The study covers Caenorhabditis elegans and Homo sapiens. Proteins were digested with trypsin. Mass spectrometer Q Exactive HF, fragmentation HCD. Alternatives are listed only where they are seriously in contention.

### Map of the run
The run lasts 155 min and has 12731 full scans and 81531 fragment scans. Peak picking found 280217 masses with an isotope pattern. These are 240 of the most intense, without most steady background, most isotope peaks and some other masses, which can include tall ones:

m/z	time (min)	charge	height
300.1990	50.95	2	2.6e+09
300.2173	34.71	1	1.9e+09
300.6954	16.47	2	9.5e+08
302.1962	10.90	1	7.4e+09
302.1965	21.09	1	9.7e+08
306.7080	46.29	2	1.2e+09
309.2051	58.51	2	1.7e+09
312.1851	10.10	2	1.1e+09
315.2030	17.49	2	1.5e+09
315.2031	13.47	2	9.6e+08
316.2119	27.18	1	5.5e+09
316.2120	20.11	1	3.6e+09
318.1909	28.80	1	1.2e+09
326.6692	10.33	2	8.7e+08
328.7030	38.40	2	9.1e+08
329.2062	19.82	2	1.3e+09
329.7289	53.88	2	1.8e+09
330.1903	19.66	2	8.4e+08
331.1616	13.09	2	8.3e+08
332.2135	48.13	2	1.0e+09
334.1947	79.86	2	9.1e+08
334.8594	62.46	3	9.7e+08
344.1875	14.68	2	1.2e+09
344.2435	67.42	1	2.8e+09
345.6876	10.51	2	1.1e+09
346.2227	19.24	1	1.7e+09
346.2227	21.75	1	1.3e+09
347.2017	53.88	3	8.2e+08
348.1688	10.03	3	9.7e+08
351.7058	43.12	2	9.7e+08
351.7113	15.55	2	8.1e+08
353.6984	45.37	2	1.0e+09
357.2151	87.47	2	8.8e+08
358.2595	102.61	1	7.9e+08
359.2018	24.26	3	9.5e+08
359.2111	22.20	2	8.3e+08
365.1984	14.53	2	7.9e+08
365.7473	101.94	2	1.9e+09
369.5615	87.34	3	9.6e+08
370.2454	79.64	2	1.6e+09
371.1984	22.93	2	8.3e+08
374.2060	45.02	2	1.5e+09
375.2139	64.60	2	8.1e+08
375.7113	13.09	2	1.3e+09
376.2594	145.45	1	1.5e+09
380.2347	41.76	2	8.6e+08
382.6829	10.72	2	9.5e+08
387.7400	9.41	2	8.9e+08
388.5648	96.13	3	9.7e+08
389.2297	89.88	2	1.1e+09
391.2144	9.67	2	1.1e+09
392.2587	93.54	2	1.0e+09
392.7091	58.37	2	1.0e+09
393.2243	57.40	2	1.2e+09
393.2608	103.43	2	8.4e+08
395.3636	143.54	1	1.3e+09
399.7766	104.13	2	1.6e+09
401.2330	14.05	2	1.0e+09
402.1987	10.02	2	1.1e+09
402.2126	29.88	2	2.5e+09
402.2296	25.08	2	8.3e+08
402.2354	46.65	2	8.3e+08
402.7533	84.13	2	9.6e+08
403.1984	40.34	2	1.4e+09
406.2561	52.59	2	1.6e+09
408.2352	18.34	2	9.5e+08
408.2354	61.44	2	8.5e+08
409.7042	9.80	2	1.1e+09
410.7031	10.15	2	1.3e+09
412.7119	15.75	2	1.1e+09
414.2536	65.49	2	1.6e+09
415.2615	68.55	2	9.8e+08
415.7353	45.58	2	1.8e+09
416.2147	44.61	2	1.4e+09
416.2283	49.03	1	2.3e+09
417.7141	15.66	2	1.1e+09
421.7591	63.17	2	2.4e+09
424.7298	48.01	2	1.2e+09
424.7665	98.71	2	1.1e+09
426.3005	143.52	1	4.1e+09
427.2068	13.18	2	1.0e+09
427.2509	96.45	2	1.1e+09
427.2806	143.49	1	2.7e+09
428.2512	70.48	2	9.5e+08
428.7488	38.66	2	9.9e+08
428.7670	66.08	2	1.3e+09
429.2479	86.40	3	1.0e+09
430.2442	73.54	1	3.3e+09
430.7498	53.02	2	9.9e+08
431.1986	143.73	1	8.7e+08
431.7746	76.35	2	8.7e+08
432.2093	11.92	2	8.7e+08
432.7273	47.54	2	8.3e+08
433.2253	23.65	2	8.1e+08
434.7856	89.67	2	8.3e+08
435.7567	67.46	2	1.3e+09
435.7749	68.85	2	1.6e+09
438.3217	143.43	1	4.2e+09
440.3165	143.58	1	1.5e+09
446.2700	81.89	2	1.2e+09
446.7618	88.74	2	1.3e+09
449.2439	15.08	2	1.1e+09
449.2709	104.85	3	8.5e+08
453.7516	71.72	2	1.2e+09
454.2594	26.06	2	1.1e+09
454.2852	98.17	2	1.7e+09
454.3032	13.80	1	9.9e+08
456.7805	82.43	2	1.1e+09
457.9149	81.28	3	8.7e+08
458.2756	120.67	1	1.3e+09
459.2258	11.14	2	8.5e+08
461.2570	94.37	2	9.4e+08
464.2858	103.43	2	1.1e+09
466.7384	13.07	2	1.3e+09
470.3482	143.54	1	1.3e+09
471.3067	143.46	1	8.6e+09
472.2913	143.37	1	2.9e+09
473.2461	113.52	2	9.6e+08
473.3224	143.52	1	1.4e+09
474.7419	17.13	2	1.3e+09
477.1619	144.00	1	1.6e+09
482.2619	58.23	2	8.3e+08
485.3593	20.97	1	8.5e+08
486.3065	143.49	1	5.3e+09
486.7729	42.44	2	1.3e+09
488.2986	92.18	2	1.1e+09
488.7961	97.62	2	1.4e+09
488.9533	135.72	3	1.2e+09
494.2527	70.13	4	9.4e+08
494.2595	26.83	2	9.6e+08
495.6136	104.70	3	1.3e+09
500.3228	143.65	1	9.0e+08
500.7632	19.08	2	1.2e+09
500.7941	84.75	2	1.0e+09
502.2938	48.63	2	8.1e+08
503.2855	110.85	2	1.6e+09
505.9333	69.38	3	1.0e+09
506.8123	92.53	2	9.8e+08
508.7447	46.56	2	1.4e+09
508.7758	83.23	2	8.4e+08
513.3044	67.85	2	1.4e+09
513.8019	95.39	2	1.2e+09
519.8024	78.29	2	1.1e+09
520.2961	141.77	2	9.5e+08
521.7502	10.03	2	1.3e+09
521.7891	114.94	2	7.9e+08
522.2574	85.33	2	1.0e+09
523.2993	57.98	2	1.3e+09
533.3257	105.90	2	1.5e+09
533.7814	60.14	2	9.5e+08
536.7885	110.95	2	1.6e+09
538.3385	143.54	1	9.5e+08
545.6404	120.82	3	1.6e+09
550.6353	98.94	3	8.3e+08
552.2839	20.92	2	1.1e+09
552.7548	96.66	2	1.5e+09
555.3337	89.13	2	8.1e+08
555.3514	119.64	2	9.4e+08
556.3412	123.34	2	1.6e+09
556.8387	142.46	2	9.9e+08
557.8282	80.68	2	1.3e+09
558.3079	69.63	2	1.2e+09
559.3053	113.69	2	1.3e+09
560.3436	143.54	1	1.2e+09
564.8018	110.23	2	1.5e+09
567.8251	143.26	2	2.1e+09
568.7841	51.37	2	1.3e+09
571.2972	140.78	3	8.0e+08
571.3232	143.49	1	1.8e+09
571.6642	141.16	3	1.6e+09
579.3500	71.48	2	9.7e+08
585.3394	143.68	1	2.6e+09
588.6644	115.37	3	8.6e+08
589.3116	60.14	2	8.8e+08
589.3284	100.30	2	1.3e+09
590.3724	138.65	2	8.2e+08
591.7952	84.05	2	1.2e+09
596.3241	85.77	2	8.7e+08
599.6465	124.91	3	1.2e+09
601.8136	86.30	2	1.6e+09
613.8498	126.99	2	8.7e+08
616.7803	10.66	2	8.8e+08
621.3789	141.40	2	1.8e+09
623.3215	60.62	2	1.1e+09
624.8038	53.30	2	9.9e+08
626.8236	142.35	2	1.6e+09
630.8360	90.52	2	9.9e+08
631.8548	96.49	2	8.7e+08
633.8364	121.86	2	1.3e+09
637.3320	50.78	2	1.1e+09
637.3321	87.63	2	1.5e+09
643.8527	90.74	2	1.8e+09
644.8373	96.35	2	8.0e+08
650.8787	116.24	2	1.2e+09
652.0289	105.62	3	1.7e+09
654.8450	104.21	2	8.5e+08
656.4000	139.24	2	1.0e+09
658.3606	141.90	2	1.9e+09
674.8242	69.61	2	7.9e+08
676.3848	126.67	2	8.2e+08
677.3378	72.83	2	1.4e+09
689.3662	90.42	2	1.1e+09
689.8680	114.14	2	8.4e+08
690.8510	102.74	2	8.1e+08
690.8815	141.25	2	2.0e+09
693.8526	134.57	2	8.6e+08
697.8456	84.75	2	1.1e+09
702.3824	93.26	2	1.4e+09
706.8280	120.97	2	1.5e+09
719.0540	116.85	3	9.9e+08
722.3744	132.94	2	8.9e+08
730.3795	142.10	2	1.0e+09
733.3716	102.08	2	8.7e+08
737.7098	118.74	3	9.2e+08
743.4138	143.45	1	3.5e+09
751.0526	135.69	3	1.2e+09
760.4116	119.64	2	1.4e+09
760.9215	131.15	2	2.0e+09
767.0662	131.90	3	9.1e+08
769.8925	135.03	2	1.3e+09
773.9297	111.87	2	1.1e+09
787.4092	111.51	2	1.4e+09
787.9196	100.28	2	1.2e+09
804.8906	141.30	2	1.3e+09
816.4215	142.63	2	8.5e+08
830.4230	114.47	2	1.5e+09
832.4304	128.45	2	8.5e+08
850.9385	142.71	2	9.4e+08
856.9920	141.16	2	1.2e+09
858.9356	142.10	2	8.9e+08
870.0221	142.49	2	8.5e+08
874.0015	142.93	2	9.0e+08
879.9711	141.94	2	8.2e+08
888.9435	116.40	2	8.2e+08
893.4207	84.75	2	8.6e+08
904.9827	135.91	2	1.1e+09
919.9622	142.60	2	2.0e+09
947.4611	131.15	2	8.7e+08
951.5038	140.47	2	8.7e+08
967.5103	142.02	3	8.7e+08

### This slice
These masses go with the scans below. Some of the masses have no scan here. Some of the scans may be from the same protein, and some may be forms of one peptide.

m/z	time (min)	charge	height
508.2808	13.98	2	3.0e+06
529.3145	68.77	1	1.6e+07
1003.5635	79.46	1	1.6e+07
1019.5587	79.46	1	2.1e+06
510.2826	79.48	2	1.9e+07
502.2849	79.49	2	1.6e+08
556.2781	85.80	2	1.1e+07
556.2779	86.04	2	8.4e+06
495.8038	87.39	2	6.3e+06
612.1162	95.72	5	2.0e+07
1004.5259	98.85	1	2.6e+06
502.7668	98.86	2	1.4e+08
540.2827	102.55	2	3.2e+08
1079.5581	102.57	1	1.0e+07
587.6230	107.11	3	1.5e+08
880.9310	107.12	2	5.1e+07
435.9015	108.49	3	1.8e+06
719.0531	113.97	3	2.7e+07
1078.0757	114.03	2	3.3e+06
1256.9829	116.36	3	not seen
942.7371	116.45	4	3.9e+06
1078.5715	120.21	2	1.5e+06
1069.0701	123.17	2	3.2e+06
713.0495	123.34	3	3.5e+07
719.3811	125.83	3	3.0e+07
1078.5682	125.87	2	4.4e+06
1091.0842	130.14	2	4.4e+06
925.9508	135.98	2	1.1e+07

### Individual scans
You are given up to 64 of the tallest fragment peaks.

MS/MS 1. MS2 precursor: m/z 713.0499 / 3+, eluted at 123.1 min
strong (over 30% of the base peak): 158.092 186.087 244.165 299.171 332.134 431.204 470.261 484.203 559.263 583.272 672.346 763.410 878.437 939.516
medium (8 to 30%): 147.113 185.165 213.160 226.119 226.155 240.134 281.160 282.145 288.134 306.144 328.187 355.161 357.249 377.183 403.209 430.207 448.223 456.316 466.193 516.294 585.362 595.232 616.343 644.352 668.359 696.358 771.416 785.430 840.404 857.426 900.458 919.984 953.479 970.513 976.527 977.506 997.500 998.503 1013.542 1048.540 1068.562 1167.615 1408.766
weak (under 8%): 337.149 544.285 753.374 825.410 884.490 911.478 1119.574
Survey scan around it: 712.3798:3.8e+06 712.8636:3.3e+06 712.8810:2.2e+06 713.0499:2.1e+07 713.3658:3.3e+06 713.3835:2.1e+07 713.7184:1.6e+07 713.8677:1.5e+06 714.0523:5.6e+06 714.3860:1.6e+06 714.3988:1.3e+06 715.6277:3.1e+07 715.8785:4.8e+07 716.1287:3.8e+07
Fragment assignments: y1 = 147.113, a2 = 158.092, internal-IV-CO = 185.165, b2 = 186.087, internal-IV = 213.160, internal-PQ = 226.119, y2-H2O = 226.155, y2 = 244.165, b3-H2O = 281.160, b3-NH3 = 282.145, b3 = 299.171, internal-PD[-18.0106]H = 332.134, internal-EPQ-H2O = 337.149, internal-EPQ = 355.161, y3 = 357.249, internal-PD[-18.0106]HV = 431.204, y4 = 456.316, y8^2+ = 470.261, internal-EPQE = 484.203, internal-PD[-18.0106]HVQ = 559.263, internal-PQEEV = 583.272, y5 = 585.362, internal-PD[-18.0106]HVQI = 672.346, internal-PQEEVL = 696.358, b8-NH3 = 840.404, b8 = 857.426, y16-NH3^2+ = 911.478, y16^2+ = 919.984, y8 = 939.516, b9-NH3 = 953.479, b9 = 970.513, y17^2+ = 976.527, y9 = 1068.562, y10 = 1167.615, y12 = 1408.766
Assignment: NALPD[-18.0106]HVQIVEPQEEVLPK
Certainty: strong, 85%
From: Small ribosomal subunit protein uS3 (rps-3, P48152)

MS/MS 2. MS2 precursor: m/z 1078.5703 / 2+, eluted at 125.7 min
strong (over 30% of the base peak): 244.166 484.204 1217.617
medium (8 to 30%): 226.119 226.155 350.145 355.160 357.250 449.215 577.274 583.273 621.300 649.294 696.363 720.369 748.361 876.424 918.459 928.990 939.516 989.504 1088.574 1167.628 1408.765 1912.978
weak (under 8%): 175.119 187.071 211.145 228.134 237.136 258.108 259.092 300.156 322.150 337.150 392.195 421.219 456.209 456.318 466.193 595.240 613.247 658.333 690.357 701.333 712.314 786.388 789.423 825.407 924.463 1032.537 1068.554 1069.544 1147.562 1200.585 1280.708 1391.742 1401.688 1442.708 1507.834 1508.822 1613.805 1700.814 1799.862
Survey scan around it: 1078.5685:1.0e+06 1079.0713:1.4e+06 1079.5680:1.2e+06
Relative to scan 1, this peptide measures about 19.00 Da heavier. Recurring here: that scan's y2, y3, y4, y8, y9, y10 and y12. Moved by the same mass: that scan's b8 to 876.424, b9 to 989.504.
Fragment assignments: b2 = 187.071, internal-LP = 211.145, internal-PQ = 226.119, y2-H2O = 226.155, internal-VQ = 228.134, internal-HV = 237.136, y2 = 244.166, internal-QE = 258.108, internal-EE = 259.092, b3 = 300.156, internal-EPQ-H2O = 337.150, internal-PDH = 350.145, internal-EPQ = 355.160, y3 = 357.250, internal-PDHV = 449.215, y4 = 456.318, internal-EPQE = 484.204, internal-PDHVQ = 577.274, internal-PQEEV = 583.273, a6 = 621.300, b6 = 649.294, internal-PDHVQI = 690.357, a7 = 720.369, b7 = 748.361, b14^2+ = 786.388, b8 = 876.424, y16^2+ = 928.990, y8 = 939.516, b9 = 989.504, y9 = 1068.554, b10 = 1088.574, y10 = 1167.628, b11-NH3 = 1200.585, b11 = 1217.617, y11 = 1280.708, y12-NH3 = 1391.742, y12 = 1408.765, y13 = 1507.834, b15 = 1700.814, b16 = 1799.862, b17 = 1912.978
Assignment: N[+0.9840]ALPDHVQIVEPQEEVLPK
Certainty: very strong, 98%
From: Small ribosomal subunit protein uS3 (rps-3, P48152)

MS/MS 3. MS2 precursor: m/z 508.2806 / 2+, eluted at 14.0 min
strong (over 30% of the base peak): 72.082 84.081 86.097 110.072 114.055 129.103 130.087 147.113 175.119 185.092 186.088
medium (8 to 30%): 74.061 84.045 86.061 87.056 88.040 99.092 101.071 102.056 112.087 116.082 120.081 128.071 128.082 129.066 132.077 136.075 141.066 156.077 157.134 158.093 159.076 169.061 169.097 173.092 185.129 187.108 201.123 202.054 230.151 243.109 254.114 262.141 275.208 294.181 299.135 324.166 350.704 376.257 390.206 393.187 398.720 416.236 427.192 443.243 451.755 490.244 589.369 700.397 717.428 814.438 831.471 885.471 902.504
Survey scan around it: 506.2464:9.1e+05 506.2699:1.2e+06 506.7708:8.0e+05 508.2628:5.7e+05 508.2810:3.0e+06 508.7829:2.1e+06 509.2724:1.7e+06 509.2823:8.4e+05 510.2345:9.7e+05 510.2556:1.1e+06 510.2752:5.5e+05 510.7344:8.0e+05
Fragment assignments: V immonium = 72.082, T immonium = 74.061, Q-NH3 immonium = 84.045, K-NH3 immonium = 84.081, a1 = 86.061, N immonium = 87.056, Q immonium = 101.071, b1 = 114.055, y1-H2O = 129.103, y1-NH3 = 130.087, y1 = 147.113, b2 = 185.092, y2 = 275.208, b3 = 299.135, y6-NH3^2+ = 350.704, y3 = 376.257, y7^2+ = 416.236, b4 = 427.192, y8-NH3^2+ = 443.243, y8^2+ = 451.755, y5 = 589.369, y6-NH3 = 700.397, y6 = 717.428, y7-NH3 = 814.438, y7 = 831.471, y8-NH3 = 885.471, y8 = 902.504
Assignment: [+42.0106]-AANQNVTKK
Certainty: very strong, 99%
From: Small ribosomal subunit protein uS3 (rps-3, P48152)

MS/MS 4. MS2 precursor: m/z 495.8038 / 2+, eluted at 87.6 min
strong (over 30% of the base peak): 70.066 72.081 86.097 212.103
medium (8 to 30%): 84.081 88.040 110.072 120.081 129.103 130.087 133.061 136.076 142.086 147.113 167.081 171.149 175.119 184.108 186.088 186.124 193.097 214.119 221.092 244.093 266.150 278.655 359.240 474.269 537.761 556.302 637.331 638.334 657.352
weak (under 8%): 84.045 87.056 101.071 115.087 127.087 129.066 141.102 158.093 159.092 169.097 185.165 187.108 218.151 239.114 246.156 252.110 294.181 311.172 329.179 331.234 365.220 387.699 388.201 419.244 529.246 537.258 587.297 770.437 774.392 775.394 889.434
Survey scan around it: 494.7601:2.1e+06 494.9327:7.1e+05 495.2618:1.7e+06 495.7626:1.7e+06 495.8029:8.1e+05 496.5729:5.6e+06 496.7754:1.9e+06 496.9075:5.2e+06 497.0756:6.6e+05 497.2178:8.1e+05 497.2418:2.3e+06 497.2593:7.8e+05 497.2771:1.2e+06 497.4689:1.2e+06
Fragment assignments: V immonium = 72.081, K-NH3 immonium = 84.081, L/I immonium = 86.097, F immonium = 120.081, y1-H2O = 129.103, y1-NH3 = 130.087, y1 = 147.113, y2 = 294.181
Assignment: K[+58.0055]AVIGGIFK
Certainty: very weak, 30%
From: Small ribosomal subunit protein uS3 (rps-3, P48152), if the peptide is right

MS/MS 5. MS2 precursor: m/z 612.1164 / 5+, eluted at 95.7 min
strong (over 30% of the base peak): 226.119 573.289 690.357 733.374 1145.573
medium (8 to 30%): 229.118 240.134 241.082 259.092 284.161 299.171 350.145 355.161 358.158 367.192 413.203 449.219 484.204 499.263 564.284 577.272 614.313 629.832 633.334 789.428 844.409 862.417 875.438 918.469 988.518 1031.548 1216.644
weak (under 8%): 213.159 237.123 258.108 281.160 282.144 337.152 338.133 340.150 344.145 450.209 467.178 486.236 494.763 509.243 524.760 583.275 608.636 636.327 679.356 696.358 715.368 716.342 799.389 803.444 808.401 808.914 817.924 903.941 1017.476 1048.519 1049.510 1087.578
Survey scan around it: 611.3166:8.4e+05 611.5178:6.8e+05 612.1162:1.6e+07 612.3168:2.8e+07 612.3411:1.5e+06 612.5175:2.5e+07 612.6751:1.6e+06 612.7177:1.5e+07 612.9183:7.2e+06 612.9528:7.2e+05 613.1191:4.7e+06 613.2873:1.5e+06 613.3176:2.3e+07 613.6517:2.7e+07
Fragment assignments: internal-IV = 213.159, internal-PQ = 226.119, internal-VE = 229.118, internal-EE-H2O = 241.082, internal-QE = 258.108, internal-EE = 259.092, b3-H2O = 281.160, b3-NH3 = 282.144, internal-PK[+58.0055] = 284.161, b3 = 299.171, internal-EPQ-H2O = 337.152, internal-EEV-H2O = 340.150, internal-PDH = 350.145, internal-EPQ = 355.161, internal-EEV = 358.158, y6^2+ = 367.192, internal-PK[+58.0055]E = 413.203, internal-PHSQ = 450.209, internal-EPQE = 484.204, b9^2+ = 494.763, y4 = 499.263, y8^2+ = 524.760, y9-H2O^2+ = 564.284, y9^2+ = 573.289, internal-PDHVQ = 577.272, internal-PQEEV = 583.275, y15^3+ = 614.313, y10^2+ = 629.832, y5 = 636.327, y11^2+ = 679.356, y17^3+ = 690.357, internal-PQEEVL = 696.358, y6-H2O = 715.368, y6-NH3 = 716.342, y6 = 733.374, y13-H2O^2+ = 799.389, y13^2+ = 808.401, y7-H2O = 844.409, y7 = 862.417, b8 = 875.438, b9 = 988.518, y8 = 1048.519, b10 = 1087.578, y9 = 1145.573, b11 = 1216.644
Assignment: NALPDHVQIVEPQEEVLPK[+58.0055]EPHSQHK
Certainty: moderate, 75%
From: Small ribosomal subunit protein uS3 (rps-3, P48152), if the peptide is right

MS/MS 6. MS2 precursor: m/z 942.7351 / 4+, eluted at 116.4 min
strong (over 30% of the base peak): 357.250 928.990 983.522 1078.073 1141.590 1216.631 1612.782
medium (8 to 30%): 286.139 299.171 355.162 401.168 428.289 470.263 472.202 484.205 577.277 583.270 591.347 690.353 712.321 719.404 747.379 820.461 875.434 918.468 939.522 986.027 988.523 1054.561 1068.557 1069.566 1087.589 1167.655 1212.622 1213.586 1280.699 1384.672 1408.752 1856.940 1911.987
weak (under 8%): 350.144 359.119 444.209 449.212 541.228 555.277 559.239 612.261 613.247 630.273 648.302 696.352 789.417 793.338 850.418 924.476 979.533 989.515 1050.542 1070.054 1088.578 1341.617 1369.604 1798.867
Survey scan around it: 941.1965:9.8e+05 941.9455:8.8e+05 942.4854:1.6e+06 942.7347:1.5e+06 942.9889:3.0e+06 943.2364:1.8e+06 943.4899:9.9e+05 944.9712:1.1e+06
Fragment assignments: internal-NAL = 299.171, internal-PDH = 350.144, internal-EPQ = 355.162, y3 = 357.250, internal-PDHV = 449.212, y8^2+ = 470.263, internal-EPQE = 484.205, internal-PQEEV = 583.270, internal-PDHVQI = 690.353, internal-PQEEVL = 696.352, y16^2+ = 928.990, y8 = 939.522, y9-H2O = 1050.542, y9 = 1068.557, y19-NH3^2+ = 1069.566, y19^2+ = 1078.073, y11 = 1280.699, b12-H2O = 1341.617, y12 = 1408.752, b14 = 1612.782, y16 = 1856.940
Assignment: IM[+15.9949]LPYDPRGQN[+0.9840]GPRNALPDHVQIVEPQEEVLPK as its M+1 isotope
Certainty: weak, 40%
Other contenders: IM[+15.9949]LPYDPRGQNGPRN[+0.9840]ALPDHVQIVEPQEEVLPK as its M+1 isotope - very weak, 10%
From: Small ribosomal subunit protein uS3 (rps-3, P48152), if the peptide is right

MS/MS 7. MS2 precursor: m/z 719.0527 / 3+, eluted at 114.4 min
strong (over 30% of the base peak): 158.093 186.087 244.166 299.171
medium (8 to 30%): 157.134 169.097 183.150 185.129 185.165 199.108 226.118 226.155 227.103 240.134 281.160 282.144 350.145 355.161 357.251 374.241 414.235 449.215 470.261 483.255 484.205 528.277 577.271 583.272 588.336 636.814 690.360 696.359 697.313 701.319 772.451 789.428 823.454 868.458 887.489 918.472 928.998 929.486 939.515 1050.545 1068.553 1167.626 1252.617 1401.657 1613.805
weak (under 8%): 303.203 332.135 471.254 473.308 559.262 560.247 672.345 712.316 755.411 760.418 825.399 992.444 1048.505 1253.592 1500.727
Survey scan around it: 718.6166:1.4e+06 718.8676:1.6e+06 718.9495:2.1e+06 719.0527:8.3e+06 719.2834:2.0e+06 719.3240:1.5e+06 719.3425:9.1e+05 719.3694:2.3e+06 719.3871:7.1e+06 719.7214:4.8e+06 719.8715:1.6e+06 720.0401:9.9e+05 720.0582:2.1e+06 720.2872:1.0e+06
Against scan 2, this peptide measures about 0.99 Da lighter. The peaks in common include scan 2's y2, y3, y8, y9, y10 and y16^2+. Shifted by that mass: scan 2's b2 to 186.087, b3 to 299.171.
Fragment assignments: internal-AL-CO = 157.134, a2 = 158.093, internal-AL = 185.129, b2 = 186.087, internal-EP-CO = 199.108, internal-PQ = 226.118, y2-H2O = 226.155, internal-EP = 227.103, y2 = 244.166, b3-H2O = 281.160, b3-NH3 = 282.144, b3 = 299.171, internal-PDH = 350.145, internal-EPQ = 355.161, y3 = 357.251, internal-PDHV = 449.215, y8^2+ = 470.261, internal-EPQE = 484.205, internal-PDHVQ = 577.271, internal-PQEEV = 583.272, internal-PDHVQI = 690.360, internal-PQEEVL = 696.359, y16^2+ = 928.998, y8 = 939.515, y9-H2O = 1050.545, y9 = 1068.553, y10 = 1167.626
Assignment: NALPDHVQIVEPQEEVLPK
Certainty: strong, 90%
From: Small ribosomal subunit protein uS3 (rps-3, P48152)

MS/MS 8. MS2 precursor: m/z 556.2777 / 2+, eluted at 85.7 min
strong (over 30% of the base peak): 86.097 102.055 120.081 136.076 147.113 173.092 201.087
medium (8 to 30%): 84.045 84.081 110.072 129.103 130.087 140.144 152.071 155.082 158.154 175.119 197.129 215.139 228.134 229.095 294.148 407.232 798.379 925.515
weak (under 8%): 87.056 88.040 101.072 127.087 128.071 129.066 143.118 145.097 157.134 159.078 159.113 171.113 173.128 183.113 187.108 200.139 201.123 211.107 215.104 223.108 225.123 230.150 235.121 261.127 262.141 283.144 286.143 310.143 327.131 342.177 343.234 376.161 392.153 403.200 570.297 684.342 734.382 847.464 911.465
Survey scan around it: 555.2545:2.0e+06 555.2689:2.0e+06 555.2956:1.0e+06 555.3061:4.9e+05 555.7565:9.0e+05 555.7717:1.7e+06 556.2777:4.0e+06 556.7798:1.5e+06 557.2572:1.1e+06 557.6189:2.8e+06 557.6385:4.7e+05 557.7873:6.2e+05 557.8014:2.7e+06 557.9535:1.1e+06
Fragment assignments: E-H2O immonium = 84.045, K-NH3 immonium = 84.081, L/I immonium = 86.097, N immonium = 87.056, E immonium = 102.055, F immonium = 120.081, y1-H2O = 129.103, y1-NH3 = 130.087, y1 = 147.113, a2 = 173.092, internal-LN-CO = 200.139, b2 = 201.087, internal-LN = 228.134, internal-NN = 229.095, y2 = 310.143, internal-LNN = 342.177, internal-NNF = 376.161, y4 = 570.297, y5 = 684.342, y6 = 798.379, y7 = 911.465
Assignment: AELNNFLM[+31.9898]K
Certainty: strong, 90%
From: Small ribosomal subunit protein uS3 (rps-3, P48152)

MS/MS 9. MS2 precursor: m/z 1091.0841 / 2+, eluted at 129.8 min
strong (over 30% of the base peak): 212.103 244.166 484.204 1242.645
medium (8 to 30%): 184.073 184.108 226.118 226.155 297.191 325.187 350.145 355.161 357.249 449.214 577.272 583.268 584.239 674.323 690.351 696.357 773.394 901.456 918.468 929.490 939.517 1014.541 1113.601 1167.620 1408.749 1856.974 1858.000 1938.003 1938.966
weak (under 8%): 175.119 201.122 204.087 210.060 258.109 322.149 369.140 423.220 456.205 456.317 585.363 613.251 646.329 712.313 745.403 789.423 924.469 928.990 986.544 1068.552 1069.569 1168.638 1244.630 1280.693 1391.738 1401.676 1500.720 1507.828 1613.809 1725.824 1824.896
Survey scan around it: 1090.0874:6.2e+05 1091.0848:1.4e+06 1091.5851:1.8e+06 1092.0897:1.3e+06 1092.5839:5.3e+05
Against scan 7, the neutral mass is about 26.02 Da heavier. Recurring here: scan 7's y2, y3, y8, y9, y10 and y16^2+. Shifted by that mass: that scan's b2 to 212.103, b3 to 325.187.
Fragment assignments: a2 = 184.108, b2 = 212.103, internal-PQ = 226.118, y2-H2O = 226.155, y2 = 244.166, internal-QE = 258.109, a3 = 297.191, b3 = 325.187, internal-PDH = 350.145, internal-EPQ = 355.161, y3 = 357.249, internal-PDHV = 449.214, y4 = 456.317, internal-EPQE = 484.204, internal-PDHVQ = 577.272, internal-PQEEV = 583.268, y5 = 585.363, a6 = 646.329, b6 = 674.323, internal-PDHVQI = 690.351, internal-PQEEVL = 696.357, y13-H2O^2+ = 745.403, b7 = 773.394, b8 = 901.456, y16^2+ = 928.990, y16^2+ 13C = 929.490, y8 = 939.517, a9 = 986.544, b9 = 1014.541, y9 = 1068.552, b10 = 1113.601, y10 = 1167.620, b11 = 1242.645, y11 = 1280.693, y12-NH3 = 1391.738, y12 = 1408.749, y13 = 1507.828, b15 = 1725.824, b16 = 1824.896, y16 = 1856.974, b17 = 1938.003
Assignment: [+26.0157]-NALPDHVQIVEPQEEVLPK
Certainty: moderate, 75%
From: Small ribosomal subunit protein uS3 (rps-3, P48152), if the peptide is right

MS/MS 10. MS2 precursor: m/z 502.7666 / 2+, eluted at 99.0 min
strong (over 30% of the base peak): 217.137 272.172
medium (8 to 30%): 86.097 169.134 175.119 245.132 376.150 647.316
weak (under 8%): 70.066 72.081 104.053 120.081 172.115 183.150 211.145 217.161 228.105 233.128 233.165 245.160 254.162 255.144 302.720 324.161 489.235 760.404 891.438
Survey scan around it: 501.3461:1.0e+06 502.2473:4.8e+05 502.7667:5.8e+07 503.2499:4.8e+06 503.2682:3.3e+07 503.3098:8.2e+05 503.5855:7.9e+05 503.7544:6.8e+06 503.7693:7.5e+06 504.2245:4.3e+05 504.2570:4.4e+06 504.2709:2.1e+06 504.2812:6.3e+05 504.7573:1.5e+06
Fragment assignments: P immonium = 70.066, L/I immonium = 86.097, M immonium = 104.053, y1 = 175.119, internal-LP-CO = 183.150, internal-LP = 211.145, a2 = 217.137, b2 = 245.132, y2-H2O = 254.162, y2-NH3 = 255.144, y2 = 272.172, y5^2+ = 324.161, internal-PYD = 376.150, internal-LPYD = 489.235, y5 = 647.316, y6 = 760.404, y7 = 891.438
Assignment: IMLPYDPR
Certainty: very strong, 99%
From: Small ribosomal subunit protein uS3 (rps-3, P48152)

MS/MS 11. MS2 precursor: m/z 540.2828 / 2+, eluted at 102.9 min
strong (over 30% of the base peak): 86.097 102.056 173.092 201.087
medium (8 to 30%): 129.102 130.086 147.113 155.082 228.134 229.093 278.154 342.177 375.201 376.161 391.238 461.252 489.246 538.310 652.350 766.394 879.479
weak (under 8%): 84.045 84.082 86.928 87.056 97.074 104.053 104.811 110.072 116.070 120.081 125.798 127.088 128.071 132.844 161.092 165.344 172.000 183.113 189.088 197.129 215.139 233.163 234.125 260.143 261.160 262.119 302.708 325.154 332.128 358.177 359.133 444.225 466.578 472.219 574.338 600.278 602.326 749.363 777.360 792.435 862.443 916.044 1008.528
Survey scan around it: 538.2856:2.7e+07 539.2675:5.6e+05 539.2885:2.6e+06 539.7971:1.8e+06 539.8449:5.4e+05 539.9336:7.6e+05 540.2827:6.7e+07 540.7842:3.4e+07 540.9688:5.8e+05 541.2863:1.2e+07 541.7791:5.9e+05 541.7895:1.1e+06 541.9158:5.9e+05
Compared with scan 8, this peptide measures about 31.99 Da lighter. The peaks in common include scan 8's b2 and y1. Moved by the same mass: scan 8's y2 to 278.154, y4 to 538.310, y5 to 652.350, y6 to 766.394, y7 to 879.479.
Fragment assignments: E-H2O immonium = 84.045, K-NH3 immonium = 84.082, L/I immonium = 86.097, N immonium = 87.056, E immonium = 102.056, M immonium = 104.053, F immonium = 120.081, y1-H2O = 129.102, y1-NH3 = 130.086, y1 = 147.113, a2 = 173.092, b2 = 201.087, internal-LN = 228.134, internal-NN = 229.093, internal-FL-CO = 233.163, internal-NF-CO = 234.125, y2-H2O = 260.143, internal-FL = 261.160, internal-NF = 262.119, y2 = 278.154, internal-LNN = 342.177, internal-NFL = 375.201, internal-NNF = 376.161, y3 = 391.238, internal-LNNF = 489.246, y4 = 538.310, y5 = 652.350, y6-NH3 = 749.363, y6 = 766.394, y7-NH3 = 862.443, y7 = 879.479, y8 = 1008.528
Assignment: AELNNFLMK
Certainty: very strong, 99%
From: Small ribosomal subunit protein uS3 (rps-3, P48152)

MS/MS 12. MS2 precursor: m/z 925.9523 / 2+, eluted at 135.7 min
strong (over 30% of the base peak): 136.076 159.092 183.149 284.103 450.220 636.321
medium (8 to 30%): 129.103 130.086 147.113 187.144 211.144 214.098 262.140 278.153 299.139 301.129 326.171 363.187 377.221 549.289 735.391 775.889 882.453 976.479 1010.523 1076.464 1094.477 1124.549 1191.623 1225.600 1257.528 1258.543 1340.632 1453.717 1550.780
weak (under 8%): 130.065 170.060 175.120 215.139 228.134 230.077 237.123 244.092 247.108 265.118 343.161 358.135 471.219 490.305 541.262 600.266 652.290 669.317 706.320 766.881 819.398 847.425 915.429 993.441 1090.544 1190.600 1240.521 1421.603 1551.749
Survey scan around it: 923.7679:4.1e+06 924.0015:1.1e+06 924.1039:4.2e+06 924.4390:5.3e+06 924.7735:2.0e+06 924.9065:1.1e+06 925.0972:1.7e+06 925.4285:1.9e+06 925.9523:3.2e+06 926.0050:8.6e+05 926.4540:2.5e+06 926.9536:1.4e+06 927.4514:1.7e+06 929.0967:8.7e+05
Fragment assignments: y1-H2O = 129.103, y1-NH3 = 130.086, y1 = 147.113, W immonium = 159.092, internal-PL-CO = 183.149, internal-PL = 211.144, y2 = 262.140, b2-NH3 = 284.103, b2 = 301.129, internal-PLD = 326.171, y3 = 363.187, y4 = 450.220, internal-PLDTN = 541.262, y5 = 549.289, y6 = 636.321, internal-PLDTNQ = 669.317, y7 = 735.391, y14-H2O^2+ = 766.881, y14^2+ = 775.889, y8 = 882.453, y9 = 1010.523, y10 = 1124.549, y11 = 1225.600, y12 = 1340.632, y13 = 1453.717, y14 = 1550.780
Assignment: WNPLDTNQFVSVSTDK
Certainty: very strong, 99%
From: Ribosome biogenesis protein WDR12 homolog (wdr-12, P91343)

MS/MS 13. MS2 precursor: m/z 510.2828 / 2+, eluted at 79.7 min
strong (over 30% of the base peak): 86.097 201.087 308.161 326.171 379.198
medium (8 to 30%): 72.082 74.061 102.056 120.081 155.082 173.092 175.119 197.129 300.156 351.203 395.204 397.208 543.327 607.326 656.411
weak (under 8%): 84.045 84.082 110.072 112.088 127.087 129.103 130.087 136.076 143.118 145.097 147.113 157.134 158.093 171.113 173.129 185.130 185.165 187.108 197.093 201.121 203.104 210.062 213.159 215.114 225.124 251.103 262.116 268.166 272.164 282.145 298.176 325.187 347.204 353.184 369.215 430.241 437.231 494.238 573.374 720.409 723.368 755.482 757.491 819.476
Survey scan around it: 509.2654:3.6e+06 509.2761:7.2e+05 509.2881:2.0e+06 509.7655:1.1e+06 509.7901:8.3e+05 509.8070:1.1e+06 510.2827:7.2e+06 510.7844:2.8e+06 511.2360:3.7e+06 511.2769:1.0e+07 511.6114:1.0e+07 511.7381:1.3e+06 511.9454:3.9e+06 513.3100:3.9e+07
Fragment assignments: V immonium = 72.082, T immonium = 74.061, E-H2O immonium = 84.045, L/I immonium = 86.097, E immonium = 102.056, R-NH3 immonium = 112.088, y1-NH3 = 158.093, a2 = 173.092, y1 = 175.119, b2 = 201.087, a3 = 272.164, b3-H2O = 282.145, b3 = 300.156, y3 = 347.204, y4-CH4SO = 430.241, y4 = 494.238, y5-CH4SO = 543.327, y5 = 607.326, y6-CH4SO = 656.411, y6 = 720.409, y7-CH4SO = 755.482, y7 = 819.476
Assignment: AEVIIM[+15.9949]ATR
Certainty: very strong, 99%
From: Small ribosomal subunit protein uS3 (rps-3, P48152)

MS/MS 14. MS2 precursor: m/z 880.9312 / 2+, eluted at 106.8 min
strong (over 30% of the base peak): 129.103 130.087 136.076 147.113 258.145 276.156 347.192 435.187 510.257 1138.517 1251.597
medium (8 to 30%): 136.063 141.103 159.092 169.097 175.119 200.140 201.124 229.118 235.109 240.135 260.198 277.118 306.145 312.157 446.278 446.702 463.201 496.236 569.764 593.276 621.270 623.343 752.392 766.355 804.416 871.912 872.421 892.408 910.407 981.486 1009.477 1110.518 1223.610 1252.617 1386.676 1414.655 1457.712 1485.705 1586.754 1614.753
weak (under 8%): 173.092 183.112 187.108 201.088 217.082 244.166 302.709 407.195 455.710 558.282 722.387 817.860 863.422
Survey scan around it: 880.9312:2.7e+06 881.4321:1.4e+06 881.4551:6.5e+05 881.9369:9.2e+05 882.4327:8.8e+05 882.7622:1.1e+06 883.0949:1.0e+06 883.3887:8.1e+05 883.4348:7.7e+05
Fragment assignments: y1-H2O = 129.103, y1-NH3 = 130.087, Y immonium = 136.076, y1 = 147.113, internal-SV-H2O = 169.097, internal-AE-CO = 173.092, internal-SV = 187.108, internal-AE = 201.088, internal-VE-CO = 201.124, internal-VE = 229.118, internal-YA = 235.109, y2-H2O = 258.145, y2 = 276.156, internal-FE = 277.118, y3 = 347.192, b8-H2O^2+ = 446.702, b8^2+ = 455.710, b9-H2O^2+ = 496.236, y4 = 510.257, b10^2+ = 569.764, y5 = 623.343, y6 = 752.392, b6 = 766.355, parent-NH3^2+ = 872.421, b8-H2O = 892.408, b8 = 910.407, a9 = 981.486, b9 = 1009.477, a10 = 1110.518, b10 = 1138.517, a11 = 1223.610, b11 = 1251.597, a12 = 1386.676, b12 = 1414.655, a13 = 1457.712, b13 = 1485.705, y14-H2O = 1586.754, b14 = 1614.753
Assignment: RFGFEEGSVELYAEK
Certainty: very strong, 99%
From: Small ribosomal subunit protein uS3 (rps-3, P48152)

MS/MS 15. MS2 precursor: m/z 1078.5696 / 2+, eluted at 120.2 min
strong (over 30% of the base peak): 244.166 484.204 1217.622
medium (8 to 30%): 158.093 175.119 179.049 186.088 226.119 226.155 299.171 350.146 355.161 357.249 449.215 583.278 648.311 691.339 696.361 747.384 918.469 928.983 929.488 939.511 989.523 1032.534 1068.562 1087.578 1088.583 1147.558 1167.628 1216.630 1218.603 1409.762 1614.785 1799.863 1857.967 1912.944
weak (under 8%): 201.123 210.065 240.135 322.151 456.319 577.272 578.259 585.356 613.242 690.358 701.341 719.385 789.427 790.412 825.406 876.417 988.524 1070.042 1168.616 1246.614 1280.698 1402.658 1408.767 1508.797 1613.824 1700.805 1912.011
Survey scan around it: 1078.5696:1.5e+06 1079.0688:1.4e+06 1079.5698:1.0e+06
The same precursor as scan 2, but 6 min earlier. A modification may sit on another residue here, which would move the fragments between the two sites. Shared peaks include that scan's b17, y2, y3, y4, y8, y9, y10 and y11.
Fragment assignments: a2 = 158.093, b2 = 186.088, internal-PQ = 226.119, y2-H2O = 226.155, y2 = 244.166, b3 = 299.171, internal-PDH = 350.146, internal-EPQ = 355.161, y3 = 357.249, internal-PDHV = 449.215, y4 = 456.319, internal-EPQE = 484.204, internal-PDHVQ[+0.9840] = 578.259, internal-PQEEV = 583.278, y5 = 585.356, b6 = 648.311, internal-PDHVQ[+0.9840]I = 691.339, y12-H2O^2+ = 696.361, a7 = 719.385, b7 = 747.384, b8 = 876.417, y16^2+ = 929.488, y8 = 939.511, b9 = 989.523, y9 = 1068.562, parent-NH3^2+ = 1070.042, b10 = 1088.583, y10 = 1167.628, b11 = 1217.622, y11 = 1280.698, y12 = 1409.762, y13 = 1508.797, b15 = 1700.805, b16 = 1799.863, y16 = 1857.967, b17 = 1912.944
Assignment: NALPDHVQ[+0.9840]IVEPQEEVLPK
Certainty: very strong, 99%
From: Small ribosomal subunit protein uS3 (rps-3, P48152)

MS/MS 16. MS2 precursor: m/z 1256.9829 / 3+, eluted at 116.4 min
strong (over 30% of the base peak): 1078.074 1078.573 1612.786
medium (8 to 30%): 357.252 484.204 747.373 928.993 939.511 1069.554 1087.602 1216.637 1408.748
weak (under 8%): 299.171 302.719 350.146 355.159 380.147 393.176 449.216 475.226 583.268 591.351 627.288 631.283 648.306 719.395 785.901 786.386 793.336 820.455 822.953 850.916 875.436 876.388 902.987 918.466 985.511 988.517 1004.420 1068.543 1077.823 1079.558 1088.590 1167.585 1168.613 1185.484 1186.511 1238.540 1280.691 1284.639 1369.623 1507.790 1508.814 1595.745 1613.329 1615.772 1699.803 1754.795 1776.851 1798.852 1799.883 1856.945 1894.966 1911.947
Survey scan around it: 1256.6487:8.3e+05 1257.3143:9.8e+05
Fragment assignments: internal-NAL = 299.171, internal-PDH = 350.146, internal-EPQ = 355.159, y3 = 357.252, internal-PDHV = 449.216, internal-EPQE = 484.204, internal-PQEEV = 583.268, y14^2+ = 822.953, y16^2+ = 928.993, y8 = 939.511, y9 = 1068.543, y19-NH3^2+ = 1069.554, y19^2+ = 1078.074, y19^2+ 13C = 1078.573, y11 = 1280.691, y12 = 1408.748, b14-NH3 = 1595.745, b14 = 1612.786, y16 = 1856.945
Assignment: IM[+15.9949]LPYDPRGQN[+0.9840]GPRNALPDHVQIVEPQEEVLPK as its M+2 isotope
Certainty: very weak, 20%
Other contenders: IM[+15.9949]LPYDPRGQNGPRN[+0.9840]ALPDHVQIVEPQEEVLPK as its M+2 isotope - very weak, 10%
From: Small ribosomal subunit protein uS3 (rps-3, P48152), if the peptide is right

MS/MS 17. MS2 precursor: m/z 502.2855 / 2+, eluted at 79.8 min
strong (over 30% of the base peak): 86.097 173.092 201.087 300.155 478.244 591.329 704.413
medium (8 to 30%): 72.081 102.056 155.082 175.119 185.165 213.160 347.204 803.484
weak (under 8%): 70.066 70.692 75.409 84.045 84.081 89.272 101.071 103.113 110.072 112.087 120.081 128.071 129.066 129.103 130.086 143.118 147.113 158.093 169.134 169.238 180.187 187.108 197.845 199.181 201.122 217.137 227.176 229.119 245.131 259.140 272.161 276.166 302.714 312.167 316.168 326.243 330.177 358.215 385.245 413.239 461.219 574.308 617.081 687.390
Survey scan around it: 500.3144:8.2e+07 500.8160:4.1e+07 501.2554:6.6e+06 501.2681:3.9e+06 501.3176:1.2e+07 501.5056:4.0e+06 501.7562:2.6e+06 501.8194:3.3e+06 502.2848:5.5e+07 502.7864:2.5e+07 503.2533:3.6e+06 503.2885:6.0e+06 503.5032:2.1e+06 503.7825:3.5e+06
Compared with scan 13, the neutral mass is about 15.99 Da lighter. The peaks in common include scan 13's b2, b3, y1 and y3. Moved by the same mass: that scan's y4 to 478.244, y5 to 591.329, y6 to 704.413, y7 to 803.484.
Fragment assignments: V immonium = 72.081, E-H2O immonium = 84.045, L/I immonium = 86.097, E immonium = 102.056, R-NH3 immonium = 112.087, y1-NH3 = 158.093, a2 = 173.092, y1 = 175.119, internal-VI-CO = 185.165, internal-II-CO = 199.181, b2 = 201.087, internal-EV-CO = 201.122, internal-VI = 213.160, internal-IM-CO = 217.137, internal-II = 227.176, internal-EV = 229.119, internal-IM = 245.131, y2-NH3 = 259.140, a3 = 272.161, y2 = 276.166, b3 = 300.155, internal-IMA = 316.168, internal-VII = 326.243, y3-NH3 = 330.177, y3 = 347.204, internal-IIM = 358.215, a4 = 385.245, b4 = 413.239, y4-NH3 = 461.219, y4 = 478.244, y5-NH3 = 574.308, y5 = 591.329, y6-NH3 = 687.390, y6 = 704.413, y7 = 803.484
Assignment: AEVIIMATR
Certainty: very strong, 99%
From: Small ribosomal subunit protein uS3 (rps-3, P48152)

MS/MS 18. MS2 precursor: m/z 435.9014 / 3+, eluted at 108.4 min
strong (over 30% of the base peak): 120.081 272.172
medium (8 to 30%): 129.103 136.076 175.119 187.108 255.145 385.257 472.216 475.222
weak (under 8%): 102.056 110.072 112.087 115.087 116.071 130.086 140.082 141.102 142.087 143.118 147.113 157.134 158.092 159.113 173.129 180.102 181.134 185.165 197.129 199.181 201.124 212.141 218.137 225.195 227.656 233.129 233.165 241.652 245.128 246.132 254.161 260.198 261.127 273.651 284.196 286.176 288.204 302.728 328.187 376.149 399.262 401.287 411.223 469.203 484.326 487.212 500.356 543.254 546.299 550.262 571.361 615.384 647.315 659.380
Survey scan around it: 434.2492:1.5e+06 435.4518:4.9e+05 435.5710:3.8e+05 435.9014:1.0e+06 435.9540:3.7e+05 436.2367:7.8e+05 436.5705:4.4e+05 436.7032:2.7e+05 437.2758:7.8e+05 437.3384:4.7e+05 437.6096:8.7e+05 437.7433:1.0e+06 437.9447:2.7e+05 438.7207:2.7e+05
Compared with scan 10, this peptide measures about 301.16 Da heavier. The peaks in common include that scan's y1, y2 and y5. Shifted by that mass: that scan's b2 to 546.299 (b4 here).
Fragment assignments: R-NH3 immonium = 112.087, Y immonium = 136.076, y1-NH3 = 158.092, y1 = 175.119, y2-H2O = 254.161, y2-NH3 = 255.145, internal-IM[+15.9949] = 261.127, y2 = 272.172, b4^2+ = 273.651, b2 = 286.176, internal-PYD = 376.149, b3 = 399.262, b4 = 546.299, y4 = 550.262, y5 = 647.315, b5 = 659.380
Assignment: VK[+58.0055]IM[+15.9949]LPYDPR
Certainty: moderate, 75%
From: Small ribosomal subunit protein uS3 (rps-3, P48152), if the peptide is right

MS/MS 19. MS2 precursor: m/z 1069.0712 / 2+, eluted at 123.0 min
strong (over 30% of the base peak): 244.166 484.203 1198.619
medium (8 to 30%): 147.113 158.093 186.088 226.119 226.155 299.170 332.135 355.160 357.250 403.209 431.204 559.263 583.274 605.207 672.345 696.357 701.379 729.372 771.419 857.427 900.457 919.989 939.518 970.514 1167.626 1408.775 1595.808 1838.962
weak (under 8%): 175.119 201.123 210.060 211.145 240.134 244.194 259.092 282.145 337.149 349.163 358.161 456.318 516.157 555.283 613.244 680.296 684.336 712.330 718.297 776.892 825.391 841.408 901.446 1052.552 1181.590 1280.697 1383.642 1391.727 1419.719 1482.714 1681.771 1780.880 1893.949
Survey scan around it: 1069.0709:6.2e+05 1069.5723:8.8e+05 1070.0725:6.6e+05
The same neutral mass as scan 1, in a different charge state and at about the same time. Shared peaks include scan 1's y1, y2, y3, y4, y8, y10, y12 and y16^2+.
Fragment assignments: y1 = 147.113, a2 = 158.093, b2 = 186.088, internal-LP = 211.145, internal-PQ = 226.119, y2-H2O = 226.155, y2 = 244.166, internal-EE = 259.092, b3-NH3 = 282.145, b3 = 299.170, internal-PD[-18.0106]H = 332.135, internal-EPQ-H2O = 337.149, internal-EPQ = 355.160, y3 = 357.250, internal-EEV = 358.161, internal-PD[-18.0106]HV = 431.204, y4 = 456.318, internal-EPQE = 484.203, internal-PD[-18.0106]HVQ = 559.263, internal-PQEEV = 583.274, internal-PD[-18.0106]HVQI = 672.345, internal-PQEEVL = 696.357, b7-NH3 = 712.330, b7 = 729.372, b14^2+ = 776.892, b15^2+ = 841.408, b8 = 857.427, y16^2+ = 919.989, y8 = 939.518, b9 = 970.514, b10-NH3 = 1052.552, y10 = 1167.626, b11-NH3 = 1181.590, b11 = 1198.619, y11 = 1280.697, y12-NH3 = 1391.727, y12 = 1408.775, b16 = 1780.880, y16 = 1838.962, b17 = 1893.949
Assignment: NALPD[-18.0106]HVQIVEPQEEVLPK
Certainty: strong, 85%
From: Small ribosomal subunit protein uS3 (rps-3, P48152)

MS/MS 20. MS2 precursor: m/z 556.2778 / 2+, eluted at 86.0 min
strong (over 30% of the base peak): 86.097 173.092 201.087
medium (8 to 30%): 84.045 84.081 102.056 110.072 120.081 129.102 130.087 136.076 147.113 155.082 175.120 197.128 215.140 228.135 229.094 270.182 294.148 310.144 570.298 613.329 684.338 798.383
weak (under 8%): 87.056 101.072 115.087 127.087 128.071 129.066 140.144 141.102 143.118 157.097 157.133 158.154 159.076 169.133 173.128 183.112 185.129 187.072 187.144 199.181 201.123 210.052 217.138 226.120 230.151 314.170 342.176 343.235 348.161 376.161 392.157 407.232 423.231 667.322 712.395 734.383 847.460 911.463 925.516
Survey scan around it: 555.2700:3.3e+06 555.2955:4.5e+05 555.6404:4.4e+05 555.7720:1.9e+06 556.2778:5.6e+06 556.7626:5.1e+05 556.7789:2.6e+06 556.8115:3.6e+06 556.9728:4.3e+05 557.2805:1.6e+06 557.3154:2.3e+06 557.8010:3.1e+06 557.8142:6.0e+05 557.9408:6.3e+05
Same precursor as scan 8 and at about the same time. The peaks in common include scan 8's b2, y1, y2, y4, y5, y6 and y7.
Fragment assignments: E-H2O immonium = 84.045, K-NH3 immonium = 84.081, L/I immonium = 86.097, N immonium = 87.056, E immonium = 102.056, F immonium = 120.081, y1-H2O = 129.102, y1-NH3 = 130.087, y1 = 147.113, a2 = 173.092, b2 = 201.087, internal-LN = 228.135, internal-NN = 229.094, y2 = 310.144, b3 = 314.170, internal-LNN = 342.176, internal-NNF = 376.161, y3 = 423.231, y4 = 570.298, y5-NH3 = 667.322, y5 = 684.338, y6 = 798.383, y7 = 911.463
Assignment: AELNNFLM[+31.9898]K
Certainty: strong, 90%
From: Small ribosomal subunit protein uS3 (rps-3, P48152)

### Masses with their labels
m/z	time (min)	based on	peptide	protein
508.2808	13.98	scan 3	[+42.0106]-AANQNVTKK	rps-3
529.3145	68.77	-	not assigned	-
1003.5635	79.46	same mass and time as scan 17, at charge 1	AEVIIMATR	rps-3
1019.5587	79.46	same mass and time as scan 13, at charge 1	AEVIIM[+15.9949]ATR	rps-3
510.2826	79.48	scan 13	AEVIIM[+15.9949]ATR	rps-3
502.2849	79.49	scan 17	AEVIIMATR	rps-3
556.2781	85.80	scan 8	AELNNFLM[+31.9898]K	rps-3
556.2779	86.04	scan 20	AELNNFLM[+31.9898]K	rps-3
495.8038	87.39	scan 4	K[+58.0055]AVIGGIFK (only a guess)	rps-3, if the peptide is right
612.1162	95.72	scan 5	NALPDHVQIVEPQEEVLPK[+58.0055]EPHSQHK (uncertain)	rps-3, if the peptide is right
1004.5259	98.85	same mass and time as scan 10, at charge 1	IMLPYDPR	rps-3
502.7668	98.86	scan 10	IMLPYDPR	rps-3
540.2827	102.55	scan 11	AELNNFLMK	rps-3
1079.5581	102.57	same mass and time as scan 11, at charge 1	AELNNFLMK	rps-3
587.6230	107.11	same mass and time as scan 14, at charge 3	RFGFEEGSVELYAEK	rps-3
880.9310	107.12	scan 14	RFGFEEGSVELYAEK	rps-3
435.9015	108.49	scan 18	VK[+58.0055]IM[+15.9949]LPYDPR (uncertain)	rps-3, if the peptide is right
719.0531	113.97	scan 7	NALPDHVQIVEPQEEVLPK	rps-3
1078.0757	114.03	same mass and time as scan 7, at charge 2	NALPDHVQIVEPQEEVLPK	rps-3
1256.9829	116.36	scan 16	IM[+15.9949]LPYDPRGQN[+0.9840]GPRNALPDHVQIVEPQEEVLPK as its M+2 isotope (only a guess)	rps-3, if the peptide is right
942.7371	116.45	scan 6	IM[+15.9949]LPYDPRGQN[+0.9840]GPRNALPDHVQIVEPQEEVLPK as its M+1 isotope (only a guess)	rps-3, if the peptide is right
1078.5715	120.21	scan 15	NALPDHVQ[+0.9840]IVEPQEEVLPK	rps-3
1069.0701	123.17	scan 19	NALPD[-18.0106]HVQIVEPQEEVLPK	rps-3
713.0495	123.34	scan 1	NALPD[-18.0106]HVQIVEPQEEVLPK	rps-3
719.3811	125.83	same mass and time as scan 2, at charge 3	N[+0.9840]ALPDHVQIVEPQEEVLPK	rps-3
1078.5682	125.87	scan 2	N[+0.9840]ALPDHVQIVEPQEEVLPK	rps-3
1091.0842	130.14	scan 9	[+26.0157]-NALPDHVQIVEPQEEVLPK (uncertain)	rps-3, if the peptide is right
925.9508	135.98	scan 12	WNPLDTNQFVSVSTDK	wdr-12

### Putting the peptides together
- Scans 1, 2, 3, 7, 8, 10, 11, 13, 14, 15, 17, 19 and 20: 6 peptides of Small ribosomal subunit protein uS3 (rps-3, P48152). These scans cover residues 2-10, 21-29, 48-56, 78-92, 190-197 and 204-222 of its 247 residues. Scans 4, 5, 6, 9, 16 and 18 may belong here too.